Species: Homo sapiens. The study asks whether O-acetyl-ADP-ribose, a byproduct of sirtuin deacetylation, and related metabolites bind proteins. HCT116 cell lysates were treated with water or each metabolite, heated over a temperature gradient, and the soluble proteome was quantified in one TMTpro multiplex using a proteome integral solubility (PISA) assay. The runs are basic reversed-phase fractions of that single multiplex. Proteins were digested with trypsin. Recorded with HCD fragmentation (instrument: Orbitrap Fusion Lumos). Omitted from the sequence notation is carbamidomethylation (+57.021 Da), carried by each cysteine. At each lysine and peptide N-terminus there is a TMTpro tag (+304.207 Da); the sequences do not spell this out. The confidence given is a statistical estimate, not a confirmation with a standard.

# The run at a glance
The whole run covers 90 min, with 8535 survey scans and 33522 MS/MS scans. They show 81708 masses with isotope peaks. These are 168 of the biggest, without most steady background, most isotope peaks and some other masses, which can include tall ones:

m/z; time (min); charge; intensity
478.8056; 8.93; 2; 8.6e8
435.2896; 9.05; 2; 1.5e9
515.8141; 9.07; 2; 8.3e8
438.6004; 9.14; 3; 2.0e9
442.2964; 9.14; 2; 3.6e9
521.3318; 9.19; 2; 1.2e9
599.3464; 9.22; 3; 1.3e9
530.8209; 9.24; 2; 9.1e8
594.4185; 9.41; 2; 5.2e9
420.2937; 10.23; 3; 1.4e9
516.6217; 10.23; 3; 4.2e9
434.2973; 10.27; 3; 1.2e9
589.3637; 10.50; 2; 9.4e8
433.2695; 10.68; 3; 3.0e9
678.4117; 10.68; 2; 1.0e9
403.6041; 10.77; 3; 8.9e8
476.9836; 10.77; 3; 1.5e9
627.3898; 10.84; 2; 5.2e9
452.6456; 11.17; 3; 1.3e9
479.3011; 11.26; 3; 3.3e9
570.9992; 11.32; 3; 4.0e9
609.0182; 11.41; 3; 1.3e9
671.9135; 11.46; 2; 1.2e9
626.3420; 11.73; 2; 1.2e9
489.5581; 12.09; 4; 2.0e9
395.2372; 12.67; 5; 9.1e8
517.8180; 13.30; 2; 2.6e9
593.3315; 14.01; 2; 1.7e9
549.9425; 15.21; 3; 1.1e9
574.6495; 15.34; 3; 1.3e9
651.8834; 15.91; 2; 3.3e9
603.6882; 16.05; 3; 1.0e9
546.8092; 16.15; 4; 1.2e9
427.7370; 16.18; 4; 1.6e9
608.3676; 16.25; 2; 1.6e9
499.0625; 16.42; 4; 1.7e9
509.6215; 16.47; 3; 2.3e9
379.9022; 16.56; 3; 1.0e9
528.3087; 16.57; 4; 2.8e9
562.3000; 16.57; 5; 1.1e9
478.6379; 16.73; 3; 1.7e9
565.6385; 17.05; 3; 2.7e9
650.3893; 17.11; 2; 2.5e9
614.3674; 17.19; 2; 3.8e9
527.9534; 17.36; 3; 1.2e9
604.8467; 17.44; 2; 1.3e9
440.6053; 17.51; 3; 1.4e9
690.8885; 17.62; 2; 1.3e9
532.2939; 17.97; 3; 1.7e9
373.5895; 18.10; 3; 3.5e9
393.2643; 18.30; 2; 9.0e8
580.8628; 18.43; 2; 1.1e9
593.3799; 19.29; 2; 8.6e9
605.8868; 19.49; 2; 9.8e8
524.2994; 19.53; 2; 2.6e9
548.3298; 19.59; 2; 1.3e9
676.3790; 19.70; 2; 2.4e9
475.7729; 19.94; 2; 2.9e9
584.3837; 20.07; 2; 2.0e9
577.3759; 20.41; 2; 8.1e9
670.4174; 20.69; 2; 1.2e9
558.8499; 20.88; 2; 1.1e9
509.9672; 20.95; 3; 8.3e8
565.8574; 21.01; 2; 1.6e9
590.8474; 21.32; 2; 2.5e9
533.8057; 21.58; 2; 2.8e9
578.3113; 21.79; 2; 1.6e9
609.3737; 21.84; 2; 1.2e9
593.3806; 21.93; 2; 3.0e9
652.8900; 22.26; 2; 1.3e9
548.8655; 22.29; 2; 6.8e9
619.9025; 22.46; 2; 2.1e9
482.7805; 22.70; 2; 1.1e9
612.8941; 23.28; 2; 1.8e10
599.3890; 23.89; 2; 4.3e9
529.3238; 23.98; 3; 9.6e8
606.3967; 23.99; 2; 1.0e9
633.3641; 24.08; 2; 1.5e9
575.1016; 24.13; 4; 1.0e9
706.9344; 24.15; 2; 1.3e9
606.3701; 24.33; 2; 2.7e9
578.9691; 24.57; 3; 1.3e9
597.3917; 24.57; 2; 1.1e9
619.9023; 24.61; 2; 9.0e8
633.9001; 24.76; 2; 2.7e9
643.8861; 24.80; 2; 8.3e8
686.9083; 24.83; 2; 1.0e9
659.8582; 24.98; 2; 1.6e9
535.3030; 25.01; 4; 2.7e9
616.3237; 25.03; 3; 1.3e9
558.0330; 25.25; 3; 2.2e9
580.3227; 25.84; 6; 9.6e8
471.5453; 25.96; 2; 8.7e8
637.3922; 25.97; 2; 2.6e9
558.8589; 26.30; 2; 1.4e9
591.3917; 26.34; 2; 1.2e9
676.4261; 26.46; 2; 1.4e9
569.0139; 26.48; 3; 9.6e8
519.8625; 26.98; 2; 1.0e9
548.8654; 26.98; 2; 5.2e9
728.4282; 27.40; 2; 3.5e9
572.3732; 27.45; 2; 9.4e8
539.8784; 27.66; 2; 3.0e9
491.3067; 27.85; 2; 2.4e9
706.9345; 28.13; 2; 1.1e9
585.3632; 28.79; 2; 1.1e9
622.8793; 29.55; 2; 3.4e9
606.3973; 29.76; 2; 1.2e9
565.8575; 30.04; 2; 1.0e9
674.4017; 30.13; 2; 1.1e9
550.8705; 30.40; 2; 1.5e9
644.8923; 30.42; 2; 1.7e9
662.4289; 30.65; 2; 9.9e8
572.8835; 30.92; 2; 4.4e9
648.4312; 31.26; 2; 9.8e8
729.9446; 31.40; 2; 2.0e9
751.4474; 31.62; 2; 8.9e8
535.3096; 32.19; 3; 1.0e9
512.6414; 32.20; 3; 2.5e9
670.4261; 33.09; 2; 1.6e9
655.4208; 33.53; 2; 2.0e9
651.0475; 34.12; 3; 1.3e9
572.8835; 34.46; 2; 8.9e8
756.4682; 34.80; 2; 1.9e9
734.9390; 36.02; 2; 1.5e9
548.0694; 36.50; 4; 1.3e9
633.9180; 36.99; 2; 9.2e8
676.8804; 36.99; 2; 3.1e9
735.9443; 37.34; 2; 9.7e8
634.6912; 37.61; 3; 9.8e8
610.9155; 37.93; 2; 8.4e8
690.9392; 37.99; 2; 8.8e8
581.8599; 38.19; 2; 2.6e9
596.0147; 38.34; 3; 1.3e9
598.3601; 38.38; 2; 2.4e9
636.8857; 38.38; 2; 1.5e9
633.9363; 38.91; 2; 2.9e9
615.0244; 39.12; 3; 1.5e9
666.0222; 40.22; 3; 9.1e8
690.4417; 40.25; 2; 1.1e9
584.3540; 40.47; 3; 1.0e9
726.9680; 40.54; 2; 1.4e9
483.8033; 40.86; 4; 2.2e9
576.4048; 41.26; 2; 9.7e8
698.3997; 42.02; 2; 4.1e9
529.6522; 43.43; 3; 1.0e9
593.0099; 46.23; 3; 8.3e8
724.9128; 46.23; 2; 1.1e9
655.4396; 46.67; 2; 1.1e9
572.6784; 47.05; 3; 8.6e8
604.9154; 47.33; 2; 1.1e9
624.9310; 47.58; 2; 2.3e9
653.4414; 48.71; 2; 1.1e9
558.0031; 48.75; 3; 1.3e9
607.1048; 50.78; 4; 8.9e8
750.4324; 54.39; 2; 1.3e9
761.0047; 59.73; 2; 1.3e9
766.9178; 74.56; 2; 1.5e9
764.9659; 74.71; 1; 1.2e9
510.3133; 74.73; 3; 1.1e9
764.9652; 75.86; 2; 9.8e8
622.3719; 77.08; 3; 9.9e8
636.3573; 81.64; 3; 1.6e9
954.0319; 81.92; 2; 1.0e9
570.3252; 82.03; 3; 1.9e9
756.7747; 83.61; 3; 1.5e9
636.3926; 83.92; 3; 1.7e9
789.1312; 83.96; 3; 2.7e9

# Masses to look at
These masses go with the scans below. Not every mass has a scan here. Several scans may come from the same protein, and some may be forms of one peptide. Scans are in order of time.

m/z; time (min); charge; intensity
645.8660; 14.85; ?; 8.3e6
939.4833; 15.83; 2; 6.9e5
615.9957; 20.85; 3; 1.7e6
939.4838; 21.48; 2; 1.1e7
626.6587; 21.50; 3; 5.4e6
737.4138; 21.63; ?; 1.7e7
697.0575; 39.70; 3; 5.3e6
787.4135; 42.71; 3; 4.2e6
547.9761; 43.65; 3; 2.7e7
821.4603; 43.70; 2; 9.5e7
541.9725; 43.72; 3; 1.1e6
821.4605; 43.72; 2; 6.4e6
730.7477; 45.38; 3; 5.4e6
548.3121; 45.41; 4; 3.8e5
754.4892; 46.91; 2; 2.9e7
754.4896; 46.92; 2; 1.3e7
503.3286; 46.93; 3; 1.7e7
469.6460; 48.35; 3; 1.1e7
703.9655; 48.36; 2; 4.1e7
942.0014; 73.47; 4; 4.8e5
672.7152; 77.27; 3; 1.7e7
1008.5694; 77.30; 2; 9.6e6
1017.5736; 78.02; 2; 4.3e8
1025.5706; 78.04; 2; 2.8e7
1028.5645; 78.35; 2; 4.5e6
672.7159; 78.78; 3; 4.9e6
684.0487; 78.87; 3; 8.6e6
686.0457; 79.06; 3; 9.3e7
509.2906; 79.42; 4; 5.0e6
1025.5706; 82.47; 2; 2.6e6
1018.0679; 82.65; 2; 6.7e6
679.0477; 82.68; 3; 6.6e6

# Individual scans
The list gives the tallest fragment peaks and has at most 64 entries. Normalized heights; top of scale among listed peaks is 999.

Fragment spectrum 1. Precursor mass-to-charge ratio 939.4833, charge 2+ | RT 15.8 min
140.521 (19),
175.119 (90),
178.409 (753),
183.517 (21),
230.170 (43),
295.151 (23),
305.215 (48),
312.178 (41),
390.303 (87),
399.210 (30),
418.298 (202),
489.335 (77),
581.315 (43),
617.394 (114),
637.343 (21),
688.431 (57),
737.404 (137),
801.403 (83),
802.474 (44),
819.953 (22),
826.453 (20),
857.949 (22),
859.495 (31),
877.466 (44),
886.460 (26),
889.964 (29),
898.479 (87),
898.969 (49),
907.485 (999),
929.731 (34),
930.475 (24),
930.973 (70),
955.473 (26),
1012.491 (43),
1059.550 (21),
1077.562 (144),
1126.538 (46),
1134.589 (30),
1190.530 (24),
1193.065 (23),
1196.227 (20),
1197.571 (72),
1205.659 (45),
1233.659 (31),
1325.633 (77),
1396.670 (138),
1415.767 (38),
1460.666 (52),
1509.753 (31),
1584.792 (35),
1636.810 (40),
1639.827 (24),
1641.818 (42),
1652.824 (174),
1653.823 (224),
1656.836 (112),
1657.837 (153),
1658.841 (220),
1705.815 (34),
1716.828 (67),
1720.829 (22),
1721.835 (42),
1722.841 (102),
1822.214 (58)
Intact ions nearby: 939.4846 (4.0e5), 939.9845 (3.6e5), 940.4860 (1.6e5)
Likeliest peptide: LAQANGW[Dioxidation]GVM[Oxidation]VSHR
Certainty: 90%
Protein: Alpha-enolase (ENO1, P06733)
Ion assignments: 175.119 = y1, 312.178 = y2, 399.210 = y3, 801.403 = y7, 1190.530 = y10, 1460.666 = y13, 418.298 = b1, 489.335 = b2, 617.394 = b3, 688.431 = b4, 802.474 = b5, 859.495 = b6, 1077.562 = b7, 1134.589 = b8, 1233.659 = b9, 295.151 = y2-NH3, 581.315 = y5-CH4SO, 737.404 = y7-CH4SO, 955.473 = y8-CH4SO, 1012.491 = y9-CH4SO, 1126.538 = y10-CH4SO, 1197.571 = y11-CH4SO, 1325.633 = y12-CH4SO, 1396.670 = y13-CH4SO, 1059.550 = b7-H2O, 1415.767 = b11-CH4SO, 390.303 = a1, 1205.659 = a9, 907.485 = precursor-CH4SO++, 930.475 = precursor-H2O++, 930.973 = precursor-NH3++, 305.215 = cleaved tag

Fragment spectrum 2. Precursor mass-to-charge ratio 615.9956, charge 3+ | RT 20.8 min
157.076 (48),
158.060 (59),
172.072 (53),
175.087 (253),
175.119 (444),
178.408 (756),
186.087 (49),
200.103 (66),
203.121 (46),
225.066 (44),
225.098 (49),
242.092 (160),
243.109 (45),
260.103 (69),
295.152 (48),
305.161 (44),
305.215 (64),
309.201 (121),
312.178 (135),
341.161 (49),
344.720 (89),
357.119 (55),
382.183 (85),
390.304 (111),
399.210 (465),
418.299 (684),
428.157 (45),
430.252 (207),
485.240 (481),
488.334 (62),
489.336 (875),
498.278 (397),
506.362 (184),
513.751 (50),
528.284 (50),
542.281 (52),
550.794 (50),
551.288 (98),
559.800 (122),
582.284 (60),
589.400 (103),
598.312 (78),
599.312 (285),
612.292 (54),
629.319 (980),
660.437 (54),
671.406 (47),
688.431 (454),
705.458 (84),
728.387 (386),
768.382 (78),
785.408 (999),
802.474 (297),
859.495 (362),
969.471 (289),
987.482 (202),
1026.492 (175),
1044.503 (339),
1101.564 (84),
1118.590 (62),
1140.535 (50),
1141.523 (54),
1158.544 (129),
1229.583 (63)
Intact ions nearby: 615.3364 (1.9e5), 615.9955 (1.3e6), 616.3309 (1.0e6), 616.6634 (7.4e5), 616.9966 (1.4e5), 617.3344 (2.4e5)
Compared with scan 1, the neutral mass is about 31.99 Da lighter. Shared peaks include scan 1's b1, b2, b4, b5, b6, y1, y2 and y3. Moved by the same mass: that scan's y10 to 1158.544.
Likeliest peptide: LAQANGW[Oxidation]GVMVSHR
Certainty: 90%
Protein: Alpha-enolase (ENO1, P06733)
Ion assignments: 175.119 = y1, 312.178 = y2, 399.210 = y3, 498.278 = y4, 629.319 = y5, 728.387 = y6, 785.408 = y7, 987.482 = y8, 1044.503 = y9, 1158.544 = y10, 1229.583 = y11, 418.299 = b1, 489.336 = b2, 688.431 = b4, 802.474 = b5, 859.495 = b6, 1118.590 = b8, 295.152 = y2-NH3, 382.183 = y3-NH3, 612.292 = y5-NH3, 768.382 = y7-NH3, 969.471 = y8-H2O, 485.240 = y8-H2O++, 1026.492 = y9-H2O, 513.751 = y9-H2O++, 1140.535 = y10-H2O, 1141.523 = y10-NH3, 671.406 = b4-NH3, 1101.564 = b8-NH3, 390.304 = a1, 589.400 = a3, 660.437 = a4, 172.072 = internal NG, 186.087 = internal AN, 200.103 = internal AQ, 225.098 = internal SH, 243.109 = internal ANG, 260.103 = internal GW[Oxidation], 305.215 = cleaved tag

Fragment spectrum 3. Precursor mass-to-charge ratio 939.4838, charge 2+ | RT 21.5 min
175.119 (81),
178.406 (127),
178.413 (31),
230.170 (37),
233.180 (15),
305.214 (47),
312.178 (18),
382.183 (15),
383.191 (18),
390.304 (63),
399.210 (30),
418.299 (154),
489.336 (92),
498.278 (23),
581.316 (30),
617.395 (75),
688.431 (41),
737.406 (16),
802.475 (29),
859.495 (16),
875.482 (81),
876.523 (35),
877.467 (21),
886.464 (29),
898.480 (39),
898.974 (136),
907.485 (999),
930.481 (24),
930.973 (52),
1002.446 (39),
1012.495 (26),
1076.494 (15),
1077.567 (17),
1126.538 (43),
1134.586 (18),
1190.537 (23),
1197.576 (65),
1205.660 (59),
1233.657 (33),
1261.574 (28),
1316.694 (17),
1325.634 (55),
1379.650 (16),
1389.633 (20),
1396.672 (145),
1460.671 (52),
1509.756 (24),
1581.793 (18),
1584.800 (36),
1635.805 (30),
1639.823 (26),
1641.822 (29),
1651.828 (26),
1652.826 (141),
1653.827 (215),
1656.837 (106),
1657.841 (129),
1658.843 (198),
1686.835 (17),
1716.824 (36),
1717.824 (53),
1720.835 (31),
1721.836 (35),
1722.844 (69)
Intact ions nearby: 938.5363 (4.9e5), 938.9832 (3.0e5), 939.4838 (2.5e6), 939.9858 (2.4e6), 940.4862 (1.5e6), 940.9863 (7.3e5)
Same precursor as scan 1, but 6 min later. Shared peaks include that scan's b7, b8, b9, y1, y2, y3, y10 and y13.
Likeliest peptide: LAQANGW[Dioxidation]GVM[Oxidation]VSHR
Certainty: 90%
Protein: Alpha-enolase (ENO1, P06733)
Ion assignments: 175.119 = y1, 312.178 = y2, 399.210 = y3, 498.278 = y4, 1076.494 = y9, 1190.537 = y10, 1261.574 = y11, 1389.633 = y12, 1460.671 = y13, 418.299 = b1, 489.336 = b2, 617.395 = b3, 688.431 = b4, 802.475 = b5, 859.495 = b6, 1077.567 = b7, 1134.586 = b8, 1233.657 = b9, 382.183 = y3-NH3, 581.316 = y5-CH4SO, 737.406 = y7-CH4SO, 1002.446 = y8-NH3, 1012.495 = y9-CH4SO, 1126.538 = y10-CH4SO, 1197.576 = y11-CH4SO, 1325.634 = y12-CH4SO, 1396.672 = y13-CH4SO, 1316.694 = b10-CH4SO, 1686.835 = b13-NH3, 390.304 = a1, 1205.660 = a9, 907.485 = precursor-CH4SO++, 930.481 = precursor-H2O++, 930.973 = precursor-NH3++, 305.214 = cleaved tag

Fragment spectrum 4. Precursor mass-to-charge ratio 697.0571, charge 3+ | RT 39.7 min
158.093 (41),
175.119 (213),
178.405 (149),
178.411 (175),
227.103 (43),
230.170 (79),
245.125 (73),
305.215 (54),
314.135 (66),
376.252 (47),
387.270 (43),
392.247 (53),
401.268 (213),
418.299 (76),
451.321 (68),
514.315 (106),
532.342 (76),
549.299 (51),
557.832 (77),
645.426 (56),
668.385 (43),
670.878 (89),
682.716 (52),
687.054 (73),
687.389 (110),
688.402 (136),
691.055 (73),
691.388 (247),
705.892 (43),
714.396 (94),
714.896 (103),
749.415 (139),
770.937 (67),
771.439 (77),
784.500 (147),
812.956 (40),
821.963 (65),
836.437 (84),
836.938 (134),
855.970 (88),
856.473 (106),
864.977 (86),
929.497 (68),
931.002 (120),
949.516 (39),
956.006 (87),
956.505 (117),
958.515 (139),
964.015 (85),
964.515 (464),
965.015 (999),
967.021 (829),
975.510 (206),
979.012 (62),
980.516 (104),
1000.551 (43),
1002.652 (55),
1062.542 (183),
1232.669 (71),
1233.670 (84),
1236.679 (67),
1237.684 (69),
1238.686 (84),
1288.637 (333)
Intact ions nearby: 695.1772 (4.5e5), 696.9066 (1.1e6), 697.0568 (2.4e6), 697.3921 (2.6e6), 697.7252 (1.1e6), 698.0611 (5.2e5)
Likeliest peptide: LGGLRPESPESLTSVSR
Certainty: 99%
Protein: Coiled-coil domain-containing protein 86 (CCDC86, Q9H6F5)
Ion assignments: 175.119 = y1, 549.299 = y5, 749.415 = y7, 975.510 = y9, 1062.542 = y10, 1288.637 = y12, 836.437 = y16++, 418.299 = b1, 532.342 = b3, 645.426 = b4, 401.268 = b5++, 514.315 = b7++, 557.832 = b8++, 670.878 = b10++, 714.396 = b11++, 770.937 = b12++, 864.977 = b14++, 158.093 = y1-NH3, 245.125 = y2-NH3, 784.500 = b5-NH3, 855.970 = b14-H2O++, 949.516 = b16-NH3++, 691.055 = precursor-H2O+++, 691.388 = precursor-NH3+++, 314.135 = internal PES, 305.215 = cleaved tag, 714.896 = b11++ isotope, 771.439 = b12++ isotope, 836.938 = y16++ isotope, 856.473 = b14-H2O++ isotope

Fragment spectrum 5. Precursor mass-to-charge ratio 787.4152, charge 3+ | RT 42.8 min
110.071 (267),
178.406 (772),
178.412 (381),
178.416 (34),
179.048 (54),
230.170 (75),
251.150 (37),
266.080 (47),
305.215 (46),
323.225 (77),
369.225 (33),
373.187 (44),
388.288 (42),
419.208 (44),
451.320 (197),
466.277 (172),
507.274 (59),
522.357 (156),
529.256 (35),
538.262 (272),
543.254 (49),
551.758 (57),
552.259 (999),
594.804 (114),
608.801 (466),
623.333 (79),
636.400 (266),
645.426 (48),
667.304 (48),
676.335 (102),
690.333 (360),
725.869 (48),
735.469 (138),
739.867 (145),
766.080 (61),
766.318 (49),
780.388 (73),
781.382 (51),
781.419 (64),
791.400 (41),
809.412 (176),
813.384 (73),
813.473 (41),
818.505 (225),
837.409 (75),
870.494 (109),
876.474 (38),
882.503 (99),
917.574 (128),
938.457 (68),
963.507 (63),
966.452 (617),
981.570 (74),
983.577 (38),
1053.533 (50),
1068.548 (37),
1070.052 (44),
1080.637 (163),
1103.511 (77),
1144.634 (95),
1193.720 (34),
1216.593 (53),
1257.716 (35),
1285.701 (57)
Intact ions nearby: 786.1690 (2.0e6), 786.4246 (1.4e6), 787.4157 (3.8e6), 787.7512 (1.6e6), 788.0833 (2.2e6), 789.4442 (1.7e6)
Likeliest peptide: SDCLGEHLYVM[Oxidation]VNAK
Certainty: 99%
Protein: Methylosome subunit pICln (CLNS1A, P54105)
Ion assignments: 451.320 = y1, 522.357 = y2, 636.400 = y3, 735.469 = y4, 882.503 = y5, 981.570 = y6, 1144.634 = y7, 1257.716 = y8, 507.274 = b2, 667.304 = b3, 780.388 = b4, 837.409 = b5, 966.452 = b6, 1103.511 = b7, 552.259 = b7++, 1216.593 = b8, 608.801 = b8++, 690.333 = b9++, 739.867 = b10++, 813.384 = b11++, 818.505 = y5-CH4SO, 917.574 = y6-CH4SO, 1080.637 = y7-CH4SO, 1193.720 = y8-CH4SO, 543.254 = b7-H2O++, 809.412 = a5, 938.457 = a6, 766.080 = precursor-CH4SO+++, 251.150 = internal HL, 110.071 = Imm-H, 305.215 = cleaved tag

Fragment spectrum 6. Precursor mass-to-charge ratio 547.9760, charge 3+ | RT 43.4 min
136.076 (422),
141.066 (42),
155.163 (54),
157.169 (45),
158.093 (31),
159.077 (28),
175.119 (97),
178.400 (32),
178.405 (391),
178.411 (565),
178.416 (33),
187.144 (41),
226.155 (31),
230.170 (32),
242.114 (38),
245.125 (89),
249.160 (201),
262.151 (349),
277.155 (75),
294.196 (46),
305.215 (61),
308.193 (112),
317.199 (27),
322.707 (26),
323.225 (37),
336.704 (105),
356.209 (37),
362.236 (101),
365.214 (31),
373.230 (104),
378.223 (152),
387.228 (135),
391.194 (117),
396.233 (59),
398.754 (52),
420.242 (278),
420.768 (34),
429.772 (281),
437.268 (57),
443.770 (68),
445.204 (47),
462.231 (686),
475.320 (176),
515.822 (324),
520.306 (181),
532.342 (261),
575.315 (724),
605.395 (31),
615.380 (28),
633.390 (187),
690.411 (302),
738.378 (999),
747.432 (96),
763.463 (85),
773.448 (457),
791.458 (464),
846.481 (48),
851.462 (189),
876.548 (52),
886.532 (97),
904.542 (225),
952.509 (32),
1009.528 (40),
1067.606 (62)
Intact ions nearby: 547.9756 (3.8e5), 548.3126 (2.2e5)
Likeliest peptide: GLGTGTLYIAESR
Certainty: 99%
Protein: Methylosome subunit pICln (CLNS1A, P54105)
Ion assignments: 175.119 = y1, 262.151 = y2, 391.194 = y3, 462.231 = y4, 575.315 = y5, 738.378 = y6, 851.462 = y7, 952.509 = y8, 1009.528 = y9, 362.236 = b1, 475.320 = b2, 532.342 = b3, 633.390 = b4, 690.411 = b5, 791.458 = b6, 904.542 = b7, 1067.606 = b8, 158.093 = y1-NH3, 245.125 = y2-NH3, 445.204 = y4-NH3, 615.380 = b4-H2O, 773.448 = b6-H2O, 886.532 = b7-H2O, 605.395 = a4, 763.463 = a6, 876.548 = a7, 141.066 = internal GT-H2O, 159.077 = internal GT, 249.160 = internal LY-CO, 277.155 = internal LY, 136.076 = Imm-Y, 305.215 = cleaved tag

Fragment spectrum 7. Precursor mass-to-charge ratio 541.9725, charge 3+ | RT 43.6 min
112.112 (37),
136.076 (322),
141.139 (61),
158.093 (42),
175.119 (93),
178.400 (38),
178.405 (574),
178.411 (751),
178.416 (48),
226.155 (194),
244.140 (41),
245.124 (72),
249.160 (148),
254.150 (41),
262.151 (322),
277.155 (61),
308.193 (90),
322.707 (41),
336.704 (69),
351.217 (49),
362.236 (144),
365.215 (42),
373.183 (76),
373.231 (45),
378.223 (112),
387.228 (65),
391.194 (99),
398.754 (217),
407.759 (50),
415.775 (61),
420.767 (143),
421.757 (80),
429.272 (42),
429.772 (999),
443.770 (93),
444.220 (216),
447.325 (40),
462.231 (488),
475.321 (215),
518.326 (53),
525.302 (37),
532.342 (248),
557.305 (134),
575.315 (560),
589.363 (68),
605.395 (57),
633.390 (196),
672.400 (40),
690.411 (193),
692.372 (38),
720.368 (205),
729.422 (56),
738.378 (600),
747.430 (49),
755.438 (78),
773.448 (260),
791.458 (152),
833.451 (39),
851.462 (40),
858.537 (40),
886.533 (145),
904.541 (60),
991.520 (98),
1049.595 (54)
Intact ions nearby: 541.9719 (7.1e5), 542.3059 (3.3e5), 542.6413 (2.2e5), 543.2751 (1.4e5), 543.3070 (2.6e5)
Against scan 6, this peptide measures about 18.01 Da lighter. The peaks in common include scan 6's b5, y1, y2, y3, y4, y5, y6 and y7. Shifted by that mass: scan 6's b6 to 773.448, b7 to 886.533, b8 to 1049.595, y9 to 991.520.
Likeliest peptide: GLGTGT[Dehydrated]LYIAESR
Certainty: 90%
Protein: Methylosome subunit pICln (CLNS1A, P54105)
Ion assignments: 175.119 = y1, 262.151 = y2, 391.194 = y3, 462.231 = y4, 575.315 = y5, 738.378 = y6, 851.462 = y7, 991.520 = y9, 362.236 = b1, 475.321 = b2, 532.342 = b3, 633.390 = b4, 690.411 = b5, 773.448 = b6, 886.533 = b7, 1049.595 = b8, 158.093 = y1-NH3, 244.140 = y2-H2O, 245.124 = y2-NH3, 373.183 = y3-H2O, 444.220 = y4-H2O, 557.305 = y5-H2O, 720.368 = y6-H2O, 833.451 = y7-H2O, 672.400 = b5-H2O, 755.438 = b6-H2O, 447.325 = a2, 605.395 = a4, 858.537 = a7, 249.160 = internal LY-CO, 254.150 = internal GT[Dehydrated]L, 277.155 = internal LY, 136.076 = Imm-Y

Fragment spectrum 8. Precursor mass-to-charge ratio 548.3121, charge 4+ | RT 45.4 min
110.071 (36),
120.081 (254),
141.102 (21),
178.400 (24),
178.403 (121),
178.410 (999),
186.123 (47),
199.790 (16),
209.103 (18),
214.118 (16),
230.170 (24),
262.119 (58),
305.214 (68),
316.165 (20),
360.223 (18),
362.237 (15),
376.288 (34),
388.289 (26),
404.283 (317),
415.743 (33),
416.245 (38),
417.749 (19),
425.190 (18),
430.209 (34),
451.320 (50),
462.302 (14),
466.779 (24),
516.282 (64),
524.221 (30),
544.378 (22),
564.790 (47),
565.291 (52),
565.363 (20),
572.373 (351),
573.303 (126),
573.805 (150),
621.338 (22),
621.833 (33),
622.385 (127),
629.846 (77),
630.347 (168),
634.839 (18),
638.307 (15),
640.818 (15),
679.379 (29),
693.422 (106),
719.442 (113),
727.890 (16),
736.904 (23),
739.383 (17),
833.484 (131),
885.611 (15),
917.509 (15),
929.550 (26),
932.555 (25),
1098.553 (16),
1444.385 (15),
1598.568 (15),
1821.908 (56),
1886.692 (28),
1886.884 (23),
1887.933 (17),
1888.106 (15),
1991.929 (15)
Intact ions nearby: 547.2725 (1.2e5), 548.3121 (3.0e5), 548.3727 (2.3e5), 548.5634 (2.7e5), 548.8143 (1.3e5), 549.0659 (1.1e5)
Likeliest peptide: VPAFNVINGGSHAGNK
Certainty: 99%
Protein: Alpha-enolase (ENO1, P06733) (or a close relative)
Ion assignments: 451.320 = y1, 565.363 = y2, 622.385 = y3, 693.422 = y4, 415.743 = y5++, 917.509 = y6, 516.282 = y8++, 573.303 = y9++, 629.846 = y10++, 679.379 = y11++, 404.283 = b1, 572.373 = b3, 719.442 = b4, 833.484 = b5, 932.555 = b6, 564.790 = y9-NH3++, 621.338 = y10-NH3++, 727.890 = y12-NH3++, 376.288 = a1, 544.378 = a3, 186.123 = internal NV-CO, 209.103 = internal HA, 214.118 = internal NV, 262.119 = internal FN, 316.165 = internal PAF, 430.209 = internal PAFN, 110.071 = Imm-H, 120.081 = Imm-F, 305.214 = cleaved tag, 565.291 = y9-NH3++ isotope, 573.805 = y9++ isotope, 621.833 = y10-NH3++ isotope

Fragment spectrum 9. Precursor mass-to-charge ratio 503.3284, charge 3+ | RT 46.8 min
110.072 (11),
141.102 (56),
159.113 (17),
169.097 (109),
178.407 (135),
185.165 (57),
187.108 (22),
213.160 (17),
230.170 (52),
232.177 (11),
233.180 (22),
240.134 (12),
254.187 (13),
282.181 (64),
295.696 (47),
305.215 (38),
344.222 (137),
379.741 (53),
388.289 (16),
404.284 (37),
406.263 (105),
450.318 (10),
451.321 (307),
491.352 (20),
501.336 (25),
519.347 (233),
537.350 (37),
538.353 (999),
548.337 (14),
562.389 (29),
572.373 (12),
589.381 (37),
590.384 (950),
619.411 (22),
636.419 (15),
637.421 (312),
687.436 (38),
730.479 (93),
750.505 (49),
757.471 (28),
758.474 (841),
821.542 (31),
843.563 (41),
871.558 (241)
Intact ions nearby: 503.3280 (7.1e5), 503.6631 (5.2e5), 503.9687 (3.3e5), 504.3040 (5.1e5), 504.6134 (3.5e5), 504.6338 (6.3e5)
Likeliest peptide: TIAPALVSK
Certainty: 99%
Protein: Alpha-enolase (ENO1, P06733)
Ion assignments: 451.321 = y1, 538.353 = y2, 637.421 = y3, 750.505 = y4, 821.542 = y5, 406.263 = b1, 519.347 = b2, 590.384 = b3, 687.436 = b4, 758.474 = b5, 871.558 = b6, 619.411 = y3-H2O, 501.336 = b2-H2O, 572.373 = b3-H2O, 491.352 = a2, 562.389 = a3, 730.479 = a5, 843.563 = a6, 141.102 = internal AP-CO, 159.113 = internal VS-CO, 169.097 = internal AP, 185.165 = internal LV-CO, 187.108 = internal VS, 213.160 = internal LV, 240.134 = internal APA, 282.181 = internal IAP, 305.215 = cleaved tag

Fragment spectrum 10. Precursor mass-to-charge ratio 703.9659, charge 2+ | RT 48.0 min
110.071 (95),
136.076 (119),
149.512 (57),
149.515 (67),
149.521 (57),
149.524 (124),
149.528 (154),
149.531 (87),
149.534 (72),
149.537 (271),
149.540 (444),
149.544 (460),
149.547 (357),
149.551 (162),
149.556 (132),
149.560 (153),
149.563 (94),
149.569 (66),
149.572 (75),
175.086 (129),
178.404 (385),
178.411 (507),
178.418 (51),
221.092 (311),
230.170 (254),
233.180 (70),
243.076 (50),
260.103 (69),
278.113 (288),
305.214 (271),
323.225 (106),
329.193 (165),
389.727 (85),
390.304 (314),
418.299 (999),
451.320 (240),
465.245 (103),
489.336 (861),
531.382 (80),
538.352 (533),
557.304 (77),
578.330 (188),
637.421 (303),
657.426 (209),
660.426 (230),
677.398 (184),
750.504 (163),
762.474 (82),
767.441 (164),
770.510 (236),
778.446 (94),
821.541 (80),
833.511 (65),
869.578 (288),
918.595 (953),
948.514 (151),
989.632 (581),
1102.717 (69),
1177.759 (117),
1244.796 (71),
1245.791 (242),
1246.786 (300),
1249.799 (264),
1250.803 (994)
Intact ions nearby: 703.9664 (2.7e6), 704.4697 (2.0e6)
Compared with scan 9, the neutral mass is about 101.05 Da lighter. Recurring here: that scan's y1, y2, y3, y4 and y5. Shifted by that mass: that scan's b2 to 418.299 (b1 here), b3 to 489.336 (b2 here), b5 to 657.426 (b4 here), b6 to 770.510 (b5 here).
Likeliest peptide: IAPALVSK
Certainty: 99%
Protein: Alpha-enolase (ENO1, P06733)
Ion assignments: 451.320 = y1, 538.352 = y2, 637.421 = y3, 750.504 = y4, 821.541 = y5, 918.595 = y6, 989.632 = y7, 418.299 = b1, 489.336 = b2, 657.426 = b4, 770.510 = b5, 869.578 = b6, 390.304 = a1, 305.214 = cleaved tag

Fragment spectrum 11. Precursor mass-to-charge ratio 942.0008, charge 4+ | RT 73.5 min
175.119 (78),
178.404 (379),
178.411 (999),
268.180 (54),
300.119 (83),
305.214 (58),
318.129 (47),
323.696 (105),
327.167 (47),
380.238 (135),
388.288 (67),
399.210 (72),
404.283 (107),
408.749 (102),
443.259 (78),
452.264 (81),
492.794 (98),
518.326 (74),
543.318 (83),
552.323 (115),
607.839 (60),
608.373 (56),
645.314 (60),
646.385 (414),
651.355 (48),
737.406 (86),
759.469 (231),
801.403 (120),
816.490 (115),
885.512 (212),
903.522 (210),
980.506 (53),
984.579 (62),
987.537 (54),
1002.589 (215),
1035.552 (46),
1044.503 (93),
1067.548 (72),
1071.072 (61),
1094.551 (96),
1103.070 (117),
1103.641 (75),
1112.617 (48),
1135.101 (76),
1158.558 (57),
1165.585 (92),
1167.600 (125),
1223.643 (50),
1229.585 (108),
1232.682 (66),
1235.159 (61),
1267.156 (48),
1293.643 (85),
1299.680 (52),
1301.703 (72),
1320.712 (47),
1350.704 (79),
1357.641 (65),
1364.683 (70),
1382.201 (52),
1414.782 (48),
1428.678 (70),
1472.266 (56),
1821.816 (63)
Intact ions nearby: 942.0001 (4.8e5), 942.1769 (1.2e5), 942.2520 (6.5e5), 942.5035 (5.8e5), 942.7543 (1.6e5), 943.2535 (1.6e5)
Compared with scan 2, the neutral mass is about 1919.01 Da heavier. Recurring here: scan 2's y1, y3, y9 and y11.
Likeliest peptide: VNQIGSVTESLQACKLAQANGWGVM[Oxidation]VSHR
Certainty: 99%
Protein: Alpha-enolase (ENO1, P06733)
Ion assignments: 175.119 = y1, 399.210 = y3, 645.314 = y5, 801.403 = y7, 1044.503 = y9, 1229.585 = y11, 1357.641 = y12, 1428.678 = y13, 987.537 = y15++, 1067.548 = y16++, 1103.070 = y17++, 1223.643 = y19++, 1267.156 = y20++, 1382.201 = y22++, 404.283 = b1, 518.326 = b2, 646.385 = b3, 759.469 = b4, 816.490 = b5, 903.522 = b6, 1002.589 = b7, 1103.641 = b8, 1232.682 = b9, 1112.617 = b15++, 737.406 = y7-CH4SO, 980.506 = y9-CH4SO, 1165.585 = y11-CH4SO, 1293.643 = y12-CH4SO, 1364.683 = y13-CH4SO, 1035.552 = y16-CH4SO++, 1071.072 = y17-CH4SO++, 1094.551 = y17-NH3++, 1235.159 = y20-CH4SO++, 885.512 = b6-H2O, 984.579 = b7-H2O, 1301.703 = b10-H2O, 1414.782 = b11-H2O, 300.119 = internal TES-H2O, 318.129 = internal TES, 305.214 = cleaved tag

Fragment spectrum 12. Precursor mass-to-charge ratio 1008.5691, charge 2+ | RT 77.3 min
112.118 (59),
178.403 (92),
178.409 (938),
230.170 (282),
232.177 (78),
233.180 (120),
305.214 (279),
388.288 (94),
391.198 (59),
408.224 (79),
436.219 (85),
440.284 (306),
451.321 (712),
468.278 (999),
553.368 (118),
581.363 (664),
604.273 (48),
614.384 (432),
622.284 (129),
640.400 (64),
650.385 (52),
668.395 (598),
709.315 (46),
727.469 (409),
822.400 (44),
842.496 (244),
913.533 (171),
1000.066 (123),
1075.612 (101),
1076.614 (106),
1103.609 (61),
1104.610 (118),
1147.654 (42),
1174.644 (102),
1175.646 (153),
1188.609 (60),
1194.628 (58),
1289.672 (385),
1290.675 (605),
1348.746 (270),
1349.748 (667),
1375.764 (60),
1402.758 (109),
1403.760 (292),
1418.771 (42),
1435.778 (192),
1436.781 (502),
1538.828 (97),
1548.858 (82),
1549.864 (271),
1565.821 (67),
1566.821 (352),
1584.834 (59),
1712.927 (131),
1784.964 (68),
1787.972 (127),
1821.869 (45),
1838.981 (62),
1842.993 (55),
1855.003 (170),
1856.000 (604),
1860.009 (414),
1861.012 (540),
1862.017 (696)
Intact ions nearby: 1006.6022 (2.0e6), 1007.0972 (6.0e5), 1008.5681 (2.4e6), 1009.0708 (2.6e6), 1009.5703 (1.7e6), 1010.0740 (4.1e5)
Likeliest peptide: YISPD[Dehydrated]QLADLYK
Certainty: 85%
Protein: Alpha-enolase (ENO1, P06733)
Ion assignments: 451.321 = y1, 614.384 = y2, 727.469 = y3, 842.496 = y4, 913.533 = y5, 1348.746 = y9, 1435.778 = y10, 1548.858 = y11, 468.278 = b1, 581.363 = b2, 668.395 = b3, 1103.609 = b7, 1174.644 = b8, 1289.672 = b9, 1402.758 = b10, 1565.821 = b11, 650.385 = b3-H2O, 440.284 = a1, 553.368 = a2, 640.400 = a3, 1075.612 = a7, 1000.066 = precursor-NH3++, 436.219 = internal PD[Dehydrated]QL, 622.284 = internal PD[Dehydrated]QLAD, 305.214 = cleaved tag, 1076.614 = a7 isotope, 1290.675 = b9 isotope

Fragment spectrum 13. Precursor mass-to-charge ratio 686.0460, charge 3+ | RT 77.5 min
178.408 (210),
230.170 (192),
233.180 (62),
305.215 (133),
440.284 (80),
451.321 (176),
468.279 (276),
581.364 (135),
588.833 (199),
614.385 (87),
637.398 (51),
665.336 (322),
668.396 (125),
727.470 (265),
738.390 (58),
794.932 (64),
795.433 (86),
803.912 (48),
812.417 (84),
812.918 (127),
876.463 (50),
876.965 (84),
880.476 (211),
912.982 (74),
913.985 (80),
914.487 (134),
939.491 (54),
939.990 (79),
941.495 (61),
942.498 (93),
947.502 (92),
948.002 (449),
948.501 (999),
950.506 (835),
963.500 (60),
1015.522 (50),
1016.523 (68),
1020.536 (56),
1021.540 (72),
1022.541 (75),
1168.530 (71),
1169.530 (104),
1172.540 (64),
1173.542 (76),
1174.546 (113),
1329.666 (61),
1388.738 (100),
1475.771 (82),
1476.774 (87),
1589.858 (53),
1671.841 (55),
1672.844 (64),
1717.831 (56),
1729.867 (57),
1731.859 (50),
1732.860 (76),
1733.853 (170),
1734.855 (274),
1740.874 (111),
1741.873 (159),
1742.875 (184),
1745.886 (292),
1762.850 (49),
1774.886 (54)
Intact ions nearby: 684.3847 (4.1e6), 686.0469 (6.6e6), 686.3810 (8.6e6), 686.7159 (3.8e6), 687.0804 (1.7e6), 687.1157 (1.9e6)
Against scan 12, this peptide measures about 39.99 Da heavier. Recurring here: scan 12's b1, b2, b3, y1, y2 and y3. Shifted by that mass: scan 12's b9 to 1329.666, y9 to 1388.738, y10 to 1475.771.
Likeliest peptide: YISPDQLADLYK with a sodium ion in place of a proton (+21.982 Da); the site is not settled
Certainty: 90%
Protein: Alpha-enolase (ENO1, P06733)
Ion assignments: 451.321 = y1, 614.385 = y2, 727.470 = y3, 588.833 = y7++, 1388.738 = y9, 1475.771 = y10, 738.390 = y10++, 794.932 = y11++, 468.279 = b1, 581.364 = b2, 668.396 = b3, 880.476 = b5, 1329.666 = b9, 440.284 = a1, 305.215 = cleaved tag, 795.433 = y11++ isotope, 1476.774 = y10 isotope

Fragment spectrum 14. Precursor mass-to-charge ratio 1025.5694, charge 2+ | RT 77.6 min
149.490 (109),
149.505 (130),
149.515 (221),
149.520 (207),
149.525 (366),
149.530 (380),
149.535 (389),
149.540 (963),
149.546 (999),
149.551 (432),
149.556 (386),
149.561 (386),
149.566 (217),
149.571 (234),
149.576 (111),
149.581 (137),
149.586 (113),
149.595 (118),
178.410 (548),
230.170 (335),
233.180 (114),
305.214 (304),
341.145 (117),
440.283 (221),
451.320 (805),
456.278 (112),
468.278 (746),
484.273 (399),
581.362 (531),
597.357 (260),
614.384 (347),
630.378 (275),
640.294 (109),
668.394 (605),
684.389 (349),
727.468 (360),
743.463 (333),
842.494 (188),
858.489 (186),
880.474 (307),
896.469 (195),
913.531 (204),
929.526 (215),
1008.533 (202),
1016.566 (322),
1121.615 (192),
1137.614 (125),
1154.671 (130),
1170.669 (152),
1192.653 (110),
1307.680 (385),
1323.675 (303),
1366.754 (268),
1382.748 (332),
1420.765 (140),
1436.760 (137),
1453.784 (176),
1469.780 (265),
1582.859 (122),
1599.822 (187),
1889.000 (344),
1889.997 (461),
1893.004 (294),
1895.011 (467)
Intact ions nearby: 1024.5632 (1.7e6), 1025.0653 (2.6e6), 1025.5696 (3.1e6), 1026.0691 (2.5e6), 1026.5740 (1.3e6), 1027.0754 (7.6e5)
Likeliest peptide: unassigned

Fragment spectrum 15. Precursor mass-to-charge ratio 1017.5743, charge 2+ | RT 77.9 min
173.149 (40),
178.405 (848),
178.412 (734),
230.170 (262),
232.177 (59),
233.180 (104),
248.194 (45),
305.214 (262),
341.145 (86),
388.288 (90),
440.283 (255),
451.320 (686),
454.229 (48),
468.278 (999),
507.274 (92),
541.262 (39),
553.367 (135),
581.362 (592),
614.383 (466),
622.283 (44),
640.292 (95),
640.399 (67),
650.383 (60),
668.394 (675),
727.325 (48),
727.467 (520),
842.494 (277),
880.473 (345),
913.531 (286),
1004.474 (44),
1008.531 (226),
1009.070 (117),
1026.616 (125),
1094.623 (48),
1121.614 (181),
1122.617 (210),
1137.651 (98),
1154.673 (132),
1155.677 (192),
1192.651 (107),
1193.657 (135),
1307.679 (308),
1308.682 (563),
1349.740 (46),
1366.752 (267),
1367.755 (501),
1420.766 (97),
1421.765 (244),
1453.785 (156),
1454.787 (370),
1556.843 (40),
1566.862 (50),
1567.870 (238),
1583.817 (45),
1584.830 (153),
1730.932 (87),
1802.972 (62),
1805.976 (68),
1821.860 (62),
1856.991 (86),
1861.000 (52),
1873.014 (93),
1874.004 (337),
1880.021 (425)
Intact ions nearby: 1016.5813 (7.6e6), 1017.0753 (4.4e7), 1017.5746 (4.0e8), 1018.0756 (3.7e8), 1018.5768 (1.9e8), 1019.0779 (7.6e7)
Relative to scan 12, the neutral mass is about 18.01 Da heavier. The peaks in common include scan 12's b1, b2, b3, y1, y2, y3, y4 and y5. Shifted by that mass: scan 12's b7 to 1121.614, b8 to 1192.651, b9 to 1307.679, b10 to 1420.766, b11 to 1583.817.
Likeliest peptide: YISPDQLADLYK
Certainty: 99%
Protein: Alpha-enolase (ENO1, P06733)
Ion assignments: 451.320 = y1, 614.383 = y2, 727.467 = y3, 842.494 = y4, 913.531 = y5, 1026.616 = y6, 1154.673 = y7, 1366.752 = y9, 1453.785 = y10, 1566.862 = y11, 468.278 = b1, 581.362 = b2, 668.394 = b3, 880.473 = b5, 1008.531 = b6, 1121.614 = b7, 1192.651 = b8, 1307.679 = b9, 1420.766 = b10, 1583.817 = b11, 1137.651 = y7-NH3, 650.383 = b3-H2O, 440.283 = a1, 553.367 = a2, 640.399 = a3, 341.145 = internal PDQ, 454.229 = internal PDQL, 640.292 = internal PDQLAD, 305.214 = cleaved tag, 1122.617 = b7 isotope, 1193.657 = b8 isotope

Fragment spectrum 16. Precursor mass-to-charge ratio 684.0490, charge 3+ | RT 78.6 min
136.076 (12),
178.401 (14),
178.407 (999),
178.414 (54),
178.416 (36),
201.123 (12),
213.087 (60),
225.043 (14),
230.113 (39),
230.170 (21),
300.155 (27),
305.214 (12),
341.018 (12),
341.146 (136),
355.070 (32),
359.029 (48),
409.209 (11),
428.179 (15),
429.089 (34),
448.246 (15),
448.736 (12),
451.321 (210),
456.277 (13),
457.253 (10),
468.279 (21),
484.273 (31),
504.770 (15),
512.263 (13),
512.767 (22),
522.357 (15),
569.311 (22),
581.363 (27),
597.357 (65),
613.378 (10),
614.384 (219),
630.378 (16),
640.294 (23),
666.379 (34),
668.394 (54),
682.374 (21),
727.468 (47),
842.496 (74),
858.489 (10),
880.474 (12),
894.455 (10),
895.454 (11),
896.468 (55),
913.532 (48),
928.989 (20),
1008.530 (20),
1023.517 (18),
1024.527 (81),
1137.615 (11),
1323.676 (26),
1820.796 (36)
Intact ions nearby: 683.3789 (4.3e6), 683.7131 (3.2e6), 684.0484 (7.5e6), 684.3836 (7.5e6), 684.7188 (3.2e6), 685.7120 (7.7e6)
Compared with scan 15, this peptide measures about 15.99 Da heavier. Recurring here: scan 15's b1, b2, b3, y1, y2, y3, y4 and y5. Shifted by that mass: scan 15's b5 to 896.468, b6 to 1024.527, b7 to 1137.615, b9 to 1323.676.
Likeliest peptide: YISP[Oxidation]DQLADLYK
Certainty: 70%
Protein: Alpha-enolase (ENO1, P06733), if the peptide is right
Ion assignments: 451.321 = y1, 614.384 = y2, 727.468 = y3, 842.496 = y4, 913.532 = y5, 468.279 = b1, 581.363 = b2, 668.394 = b3, 896.468 = b5, 1024.527 = b6, 1137.615 = b7, 1323.676 = b9, 597.357 = y2-NH3, 300.155 = internal LAD, 136.076 = Imm-Y, 305.214 = cleaved tag

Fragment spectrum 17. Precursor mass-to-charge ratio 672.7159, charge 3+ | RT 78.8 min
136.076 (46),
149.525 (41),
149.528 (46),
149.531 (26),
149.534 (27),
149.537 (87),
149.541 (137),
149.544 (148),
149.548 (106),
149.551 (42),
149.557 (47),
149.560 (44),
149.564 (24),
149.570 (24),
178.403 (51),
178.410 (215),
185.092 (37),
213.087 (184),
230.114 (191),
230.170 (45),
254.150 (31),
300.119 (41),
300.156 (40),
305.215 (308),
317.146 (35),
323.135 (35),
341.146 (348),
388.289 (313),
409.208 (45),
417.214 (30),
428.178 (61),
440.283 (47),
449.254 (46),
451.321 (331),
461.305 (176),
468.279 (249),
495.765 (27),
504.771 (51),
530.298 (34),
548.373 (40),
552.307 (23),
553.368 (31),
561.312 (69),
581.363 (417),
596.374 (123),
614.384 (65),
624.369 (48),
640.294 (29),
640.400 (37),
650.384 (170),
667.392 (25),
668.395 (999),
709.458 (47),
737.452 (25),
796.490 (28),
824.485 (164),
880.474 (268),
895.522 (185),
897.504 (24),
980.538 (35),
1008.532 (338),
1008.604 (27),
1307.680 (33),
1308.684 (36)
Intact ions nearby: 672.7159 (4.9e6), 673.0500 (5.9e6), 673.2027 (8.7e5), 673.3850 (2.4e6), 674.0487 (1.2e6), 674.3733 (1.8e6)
Likeliest peptide: unidentified

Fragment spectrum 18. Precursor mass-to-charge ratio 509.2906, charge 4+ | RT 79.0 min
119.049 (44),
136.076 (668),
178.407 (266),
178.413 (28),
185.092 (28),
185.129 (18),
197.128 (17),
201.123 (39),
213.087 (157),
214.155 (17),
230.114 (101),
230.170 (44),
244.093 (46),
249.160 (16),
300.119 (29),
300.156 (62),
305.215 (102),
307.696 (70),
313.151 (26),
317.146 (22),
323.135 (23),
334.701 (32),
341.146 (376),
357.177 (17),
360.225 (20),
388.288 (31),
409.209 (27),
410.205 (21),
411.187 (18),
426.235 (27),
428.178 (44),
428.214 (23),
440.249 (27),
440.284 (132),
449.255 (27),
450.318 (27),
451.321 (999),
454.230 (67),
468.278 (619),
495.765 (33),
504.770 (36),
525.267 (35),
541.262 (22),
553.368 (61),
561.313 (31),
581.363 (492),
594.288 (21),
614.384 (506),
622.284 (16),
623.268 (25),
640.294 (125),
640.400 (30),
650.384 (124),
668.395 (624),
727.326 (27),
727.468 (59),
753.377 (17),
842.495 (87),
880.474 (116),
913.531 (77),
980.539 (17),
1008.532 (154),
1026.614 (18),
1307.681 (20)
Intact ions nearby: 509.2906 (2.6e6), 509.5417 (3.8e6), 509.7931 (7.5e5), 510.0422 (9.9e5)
Same neutral mass as scan 15, in a different charge state. The peaks in common include that scan's b6, b9, y1, y2, y3, y4, y5 and y6.
Likeliest peptide: YISPDQLADLYK
Certainty: 99%
Protein: Alpha-enolase (ENO1, P06733)
Ion assignments: 451.321 = y1, 614.384 = y2, 307.696 = y2++, 727.468 = y3, 842.495 = y4, 913.531 = y5, 1026.614 = y6, 468.278 = b1, 581.363 = b2, 668.395 = b3, 880.474 = b5, 1008.532 = b6, 1307.681 = b9, 650.384 = b3-H2O, 440.284 = a1, 553.368 = a2, 640.400 = a3, 980.539 = a6, 185.092 = internal SP, 185.129 = internal LA, 201.123 = internal IS, 213.087 = internal PD, 244.093 = internal DQ, 300.119 = internal SPD, 300.156 = internal LAD, 341.146 = internal PDQ, 357.177 = internal DQL, 428.178 = internal SPDQ, 428.214 = internal DQLA, 454.230 = internal PDQL, 525.267 = internal PDQLA, 640.294 = internal PDQLAD, 136.076 = Imm-Y, 305.215 = cleaved tag

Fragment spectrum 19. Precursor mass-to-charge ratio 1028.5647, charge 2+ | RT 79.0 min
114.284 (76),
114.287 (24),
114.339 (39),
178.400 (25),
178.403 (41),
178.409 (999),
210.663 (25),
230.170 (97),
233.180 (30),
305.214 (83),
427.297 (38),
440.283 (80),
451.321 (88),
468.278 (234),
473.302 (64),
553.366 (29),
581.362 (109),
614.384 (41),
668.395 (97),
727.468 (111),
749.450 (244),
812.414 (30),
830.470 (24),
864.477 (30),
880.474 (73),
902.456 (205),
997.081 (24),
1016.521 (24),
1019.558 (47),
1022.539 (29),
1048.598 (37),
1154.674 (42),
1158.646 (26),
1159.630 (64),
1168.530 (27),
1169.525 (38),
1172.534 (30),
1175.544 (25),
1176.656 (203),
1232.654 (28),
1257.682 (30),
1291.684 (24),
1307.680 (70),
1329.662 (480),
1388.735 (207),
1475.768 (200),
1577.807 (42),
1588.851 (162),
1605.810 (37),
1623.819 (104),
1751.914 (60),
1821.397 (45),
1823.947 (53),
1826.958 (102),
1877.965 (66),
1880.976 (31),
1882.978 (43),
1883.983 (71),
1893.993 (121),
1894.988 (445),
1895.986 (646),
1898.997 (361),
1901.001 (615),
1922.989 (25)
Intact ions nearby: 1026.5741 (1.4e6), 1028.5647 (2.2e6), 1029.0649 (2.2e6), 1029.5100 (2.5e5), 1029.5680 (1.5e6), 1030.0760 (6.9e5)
Same neutral mass as scan 13, at another charge, but 2 min later. The peaks in common include scan 13's b3, b5, b9, y1, y2, y3, y9 and y10.
Likeliest peptide: YISPDQLADLYK with a sodium ion in place of a proton (+21.982 Da) (unlocalised)
Certainty: 90%
Protein: Alpha-enolase (ENO1, P06733)
Ion assignments: 451.321 = y1, 614.384 = y2, 727.468 = y3, 864.477 = y4, 1048.598 = y6, 1176.656 = y7, 1291.684 = y8, 1388.735 = y9, 1475.768 = y10, 1588.851 = y11, 468.278 = b1, 581.362 = b2, 668.395 = b3, 880.474 = b5, 1329.662 = b9, 1605.810 = b11, 1158.646 = y7-H2O, 1159.630 = y7-NH3, 440.283 = a1, 553.366 = a2, 1577.807 = a11, 1019.558 = precursor-H2O++, 305.214 = cleaved tag

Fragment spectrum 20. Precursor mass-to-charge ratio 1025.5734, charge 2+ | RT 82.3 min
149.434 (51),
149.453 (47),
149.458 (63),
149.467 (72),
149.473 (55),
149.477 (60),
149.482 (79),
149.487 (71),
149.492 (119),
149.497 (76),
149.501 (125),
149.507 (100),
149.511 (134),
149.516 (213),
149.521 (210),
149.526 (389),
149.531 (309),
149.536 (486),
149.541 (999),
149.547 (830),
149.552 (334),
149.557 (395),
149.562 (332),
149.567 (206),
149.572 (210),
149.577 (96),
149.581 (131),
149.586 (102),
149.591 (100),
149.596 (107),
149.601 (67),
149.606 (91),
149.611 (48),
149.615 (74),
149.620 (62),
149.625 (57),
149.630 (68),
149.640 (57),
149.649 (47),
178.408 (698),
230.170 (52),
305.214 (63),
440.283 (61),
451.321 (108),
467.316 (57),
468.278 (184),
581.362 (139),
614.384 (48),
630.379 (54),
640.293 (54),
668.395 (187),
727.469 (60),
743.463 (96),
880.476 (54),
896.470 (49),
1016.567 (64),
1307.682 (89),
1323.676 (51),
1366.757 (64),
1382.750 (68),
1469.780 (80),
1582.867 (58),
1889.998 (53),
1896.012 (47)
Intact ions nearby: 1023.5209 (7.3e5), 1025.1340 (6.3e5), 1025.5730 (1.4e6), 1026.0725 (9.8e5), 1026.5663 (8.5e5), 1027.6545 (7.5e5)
Likeliest peptide: YISP[Oxidation]DQLADLYK
Certainty: 35%
Protein: Alpha-enolase (ENO1, P06733), if the peptide is right
Ion assignments: 451.321 = y1, 614.384 = y2, 727.469 = y3, 1382.750 = y9, 1469.780 = y10, 1582.867 = y11, 468.278 = b1, 581.362 = b2, 668.395 = b3, 896.470 = b5, 1323.676 = b9, 440.283 = a1, 1016.567 = precursor-H2O++, 305.214 = cleaved tag

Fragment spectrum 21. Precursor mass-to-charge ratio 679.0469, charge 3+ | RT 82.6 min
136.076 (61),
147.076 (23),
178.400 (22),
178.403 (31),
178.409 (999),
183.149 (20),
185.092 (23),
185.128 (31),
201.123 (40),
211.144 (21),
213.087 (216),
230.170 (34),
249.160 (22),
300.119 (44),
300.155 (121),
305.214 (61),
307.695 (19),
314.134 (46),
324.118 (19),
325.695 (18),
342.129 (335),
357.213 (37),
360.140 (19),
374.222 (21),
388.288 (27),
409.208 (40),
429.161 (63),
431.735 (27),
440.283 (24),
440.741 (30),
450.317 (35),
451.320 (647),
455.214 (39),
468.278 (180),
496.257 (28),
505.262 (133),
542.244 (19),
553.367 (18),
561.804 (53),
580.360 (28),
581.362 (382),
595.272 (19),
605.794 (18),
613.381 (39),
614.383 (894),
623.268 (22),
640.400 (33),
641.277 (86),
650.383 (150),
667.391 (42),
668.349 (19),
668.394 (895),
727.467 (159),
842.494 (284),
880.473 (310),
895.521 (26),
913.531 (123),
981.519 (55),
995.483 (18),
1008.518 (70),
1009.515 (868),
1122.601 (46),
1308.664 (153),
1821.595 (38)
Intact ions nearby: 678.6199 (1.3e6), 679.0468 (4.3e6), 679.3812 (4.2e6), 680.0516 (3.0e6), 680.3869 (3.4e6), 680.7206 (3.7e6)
Compared with scan 15, this peptide measures about 0.98 Da heavier. Recurring here: that scan's b2, b3, b5, y1, y2, y3, y4 and y5. Shifted by that mass: that scan's b6 to 1009.515, b7 to 1122.601, b9 to 1308.664.
Likeliest peptide: YISPDQ[Deamidated]LADLYK
Certainty: 99%
Protein: Alpha-enolase (ENO1, P06733)
Ion assignments: 451.320 = y1, 614.383 = y2, 307.695 = y2++, 727.467 = y3, 842.494 = y4, 913.531 = y5, 468.278 = b1, 581.362 = b2, 668.394 = b3, 880.473 = b5, 1009.515 = b6, 1122.601 = b7, 1308.664 = b9, 895.521 = y5-H2O, 650.383 = b3-H2O, 440.283 = a1, 553.367 = a2, 640.400 = a3, 981.519 = a6, 185.092 = internal SP, 185.128 = internal LA, 201.123 = internal IS, 213.087 = internal PD, 300.119 = internal SPD, 300.155 = internal LAD, 342.129 = internal PDQ[Deamidated], 429.161 = internal SPDQ[Deamidated], 455.214 = internal PDQ[Deamidated]L, 641.277 = internal PDQ[Deamidated]LAD, 136.076 = Imm-Y, 305.214 = cleaved tag

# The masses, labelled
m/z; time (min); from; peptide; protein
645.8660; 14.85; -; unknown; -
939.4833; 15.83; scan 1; LAQANGW[Dioxidation]GVM[Oxidation]VSHR; ENO1
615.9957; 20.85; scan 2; LAQANGW[Oxidation]GVMVSHR; ENO1
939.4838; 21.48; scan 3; LAQANGW[Dioxidation]GVM[Oxidation]VSHR; ENO1
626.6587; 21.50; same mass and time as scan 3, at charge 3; LAQANGW[Dioxidation]GVM[Oxidation]VSHR; ENO1
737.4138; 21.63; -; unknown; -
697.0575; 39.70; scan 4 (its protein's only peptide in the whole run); LGGLRPESPESLTSVSR; CCDC86 (rests on one peptide)
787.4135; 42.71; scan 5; SDCLGEHLYVM[Oxidation]VNAK; CLNS1A
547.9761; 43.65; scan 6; GLGTGTLYIAESR; CLNS1A
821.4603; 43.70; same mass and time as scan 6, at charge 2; GLGTGTLYIAESR; CLNS1A
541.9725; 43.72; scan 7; GLGTGT[Dehydrated]LYIAESR; CLNS1A
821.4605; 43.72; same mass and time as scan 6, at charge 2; GLGTGTLYIAESR; CLNS1A
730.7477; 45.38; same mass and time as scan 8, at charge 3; VPAFNVINGGSHAGNK; ENO1 (or a close relative)
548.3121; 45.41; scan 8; VPAFNVINGGSHAGNK; ENO1 (or a close relative)
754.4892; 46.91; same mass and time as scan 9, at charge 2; TIAPALVSK; ENO1
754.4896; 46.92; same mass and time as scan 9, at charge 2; TIAPALVSK; ENO1
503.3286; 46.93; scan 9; TIAPALVSK; ENO1
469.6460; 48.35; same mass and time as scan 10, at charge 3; IAPALVSK; ENO1
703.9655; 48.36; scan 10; IAPALVSK; ENO1
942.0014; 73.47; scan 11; VNQIGSVTESLQACKLAQANGWGVM[Oxidation]VSHR; ENO1
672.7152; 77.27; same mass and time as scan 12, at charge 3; YISPD[Dehydrated]QLADLYK; ENO1
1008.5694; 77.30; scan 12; YISPD[Dehydrated]QLADLYK; ENO1
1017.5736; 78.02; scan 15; YISPDQLADLYK; ENO1
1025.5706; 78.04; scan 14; unknown; -
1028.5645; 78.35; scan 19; YISPDQLADLYK + a sodium ion in place of a proton (+21.982 Da) (site open); ENO1
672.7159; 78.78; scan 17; unknown; -
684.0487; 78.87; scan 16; YISP[Oxidation]DQLADLYK (uncertain); ENO1, if the peptide is right
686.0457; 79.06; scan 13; YISPDQLADLYK with a sodium ion in place of a proton (+21.982 Da) (unlocalised); ENO1
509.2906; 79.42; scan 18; YISPDQLADLYK; ENO1
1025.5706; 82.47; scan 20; YISP[Oxidation]DQLADLYK (only a guess); ENO1, if the peptide is right
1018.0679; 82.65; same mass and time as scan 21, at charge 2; YISPDQ[Deamidated]LADLYK; ENO1
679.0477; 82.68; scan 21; YISPDQ[Deamidated]LADLYK; ENO1

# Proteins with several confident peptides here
- Scans 1, 2, 3, 8, 9, 10, 11, 12, 13, 15, 18, 19 and 21: 6 peptides of Alpha-enolase (ENO1, P06733). These scans cover residues 72-80, 147-162, 270-281 and 344-372 of its 434 residues. 1 of the peptides could also come from a close relative. Scans 16 and 20 may belong here too.
- Scans 5, 6 and 7: 2 peptides of Methylosome subunit pICln (CLNS1A, P54105). These scans cover residues 31-43 and 71-85 of its 237 residues.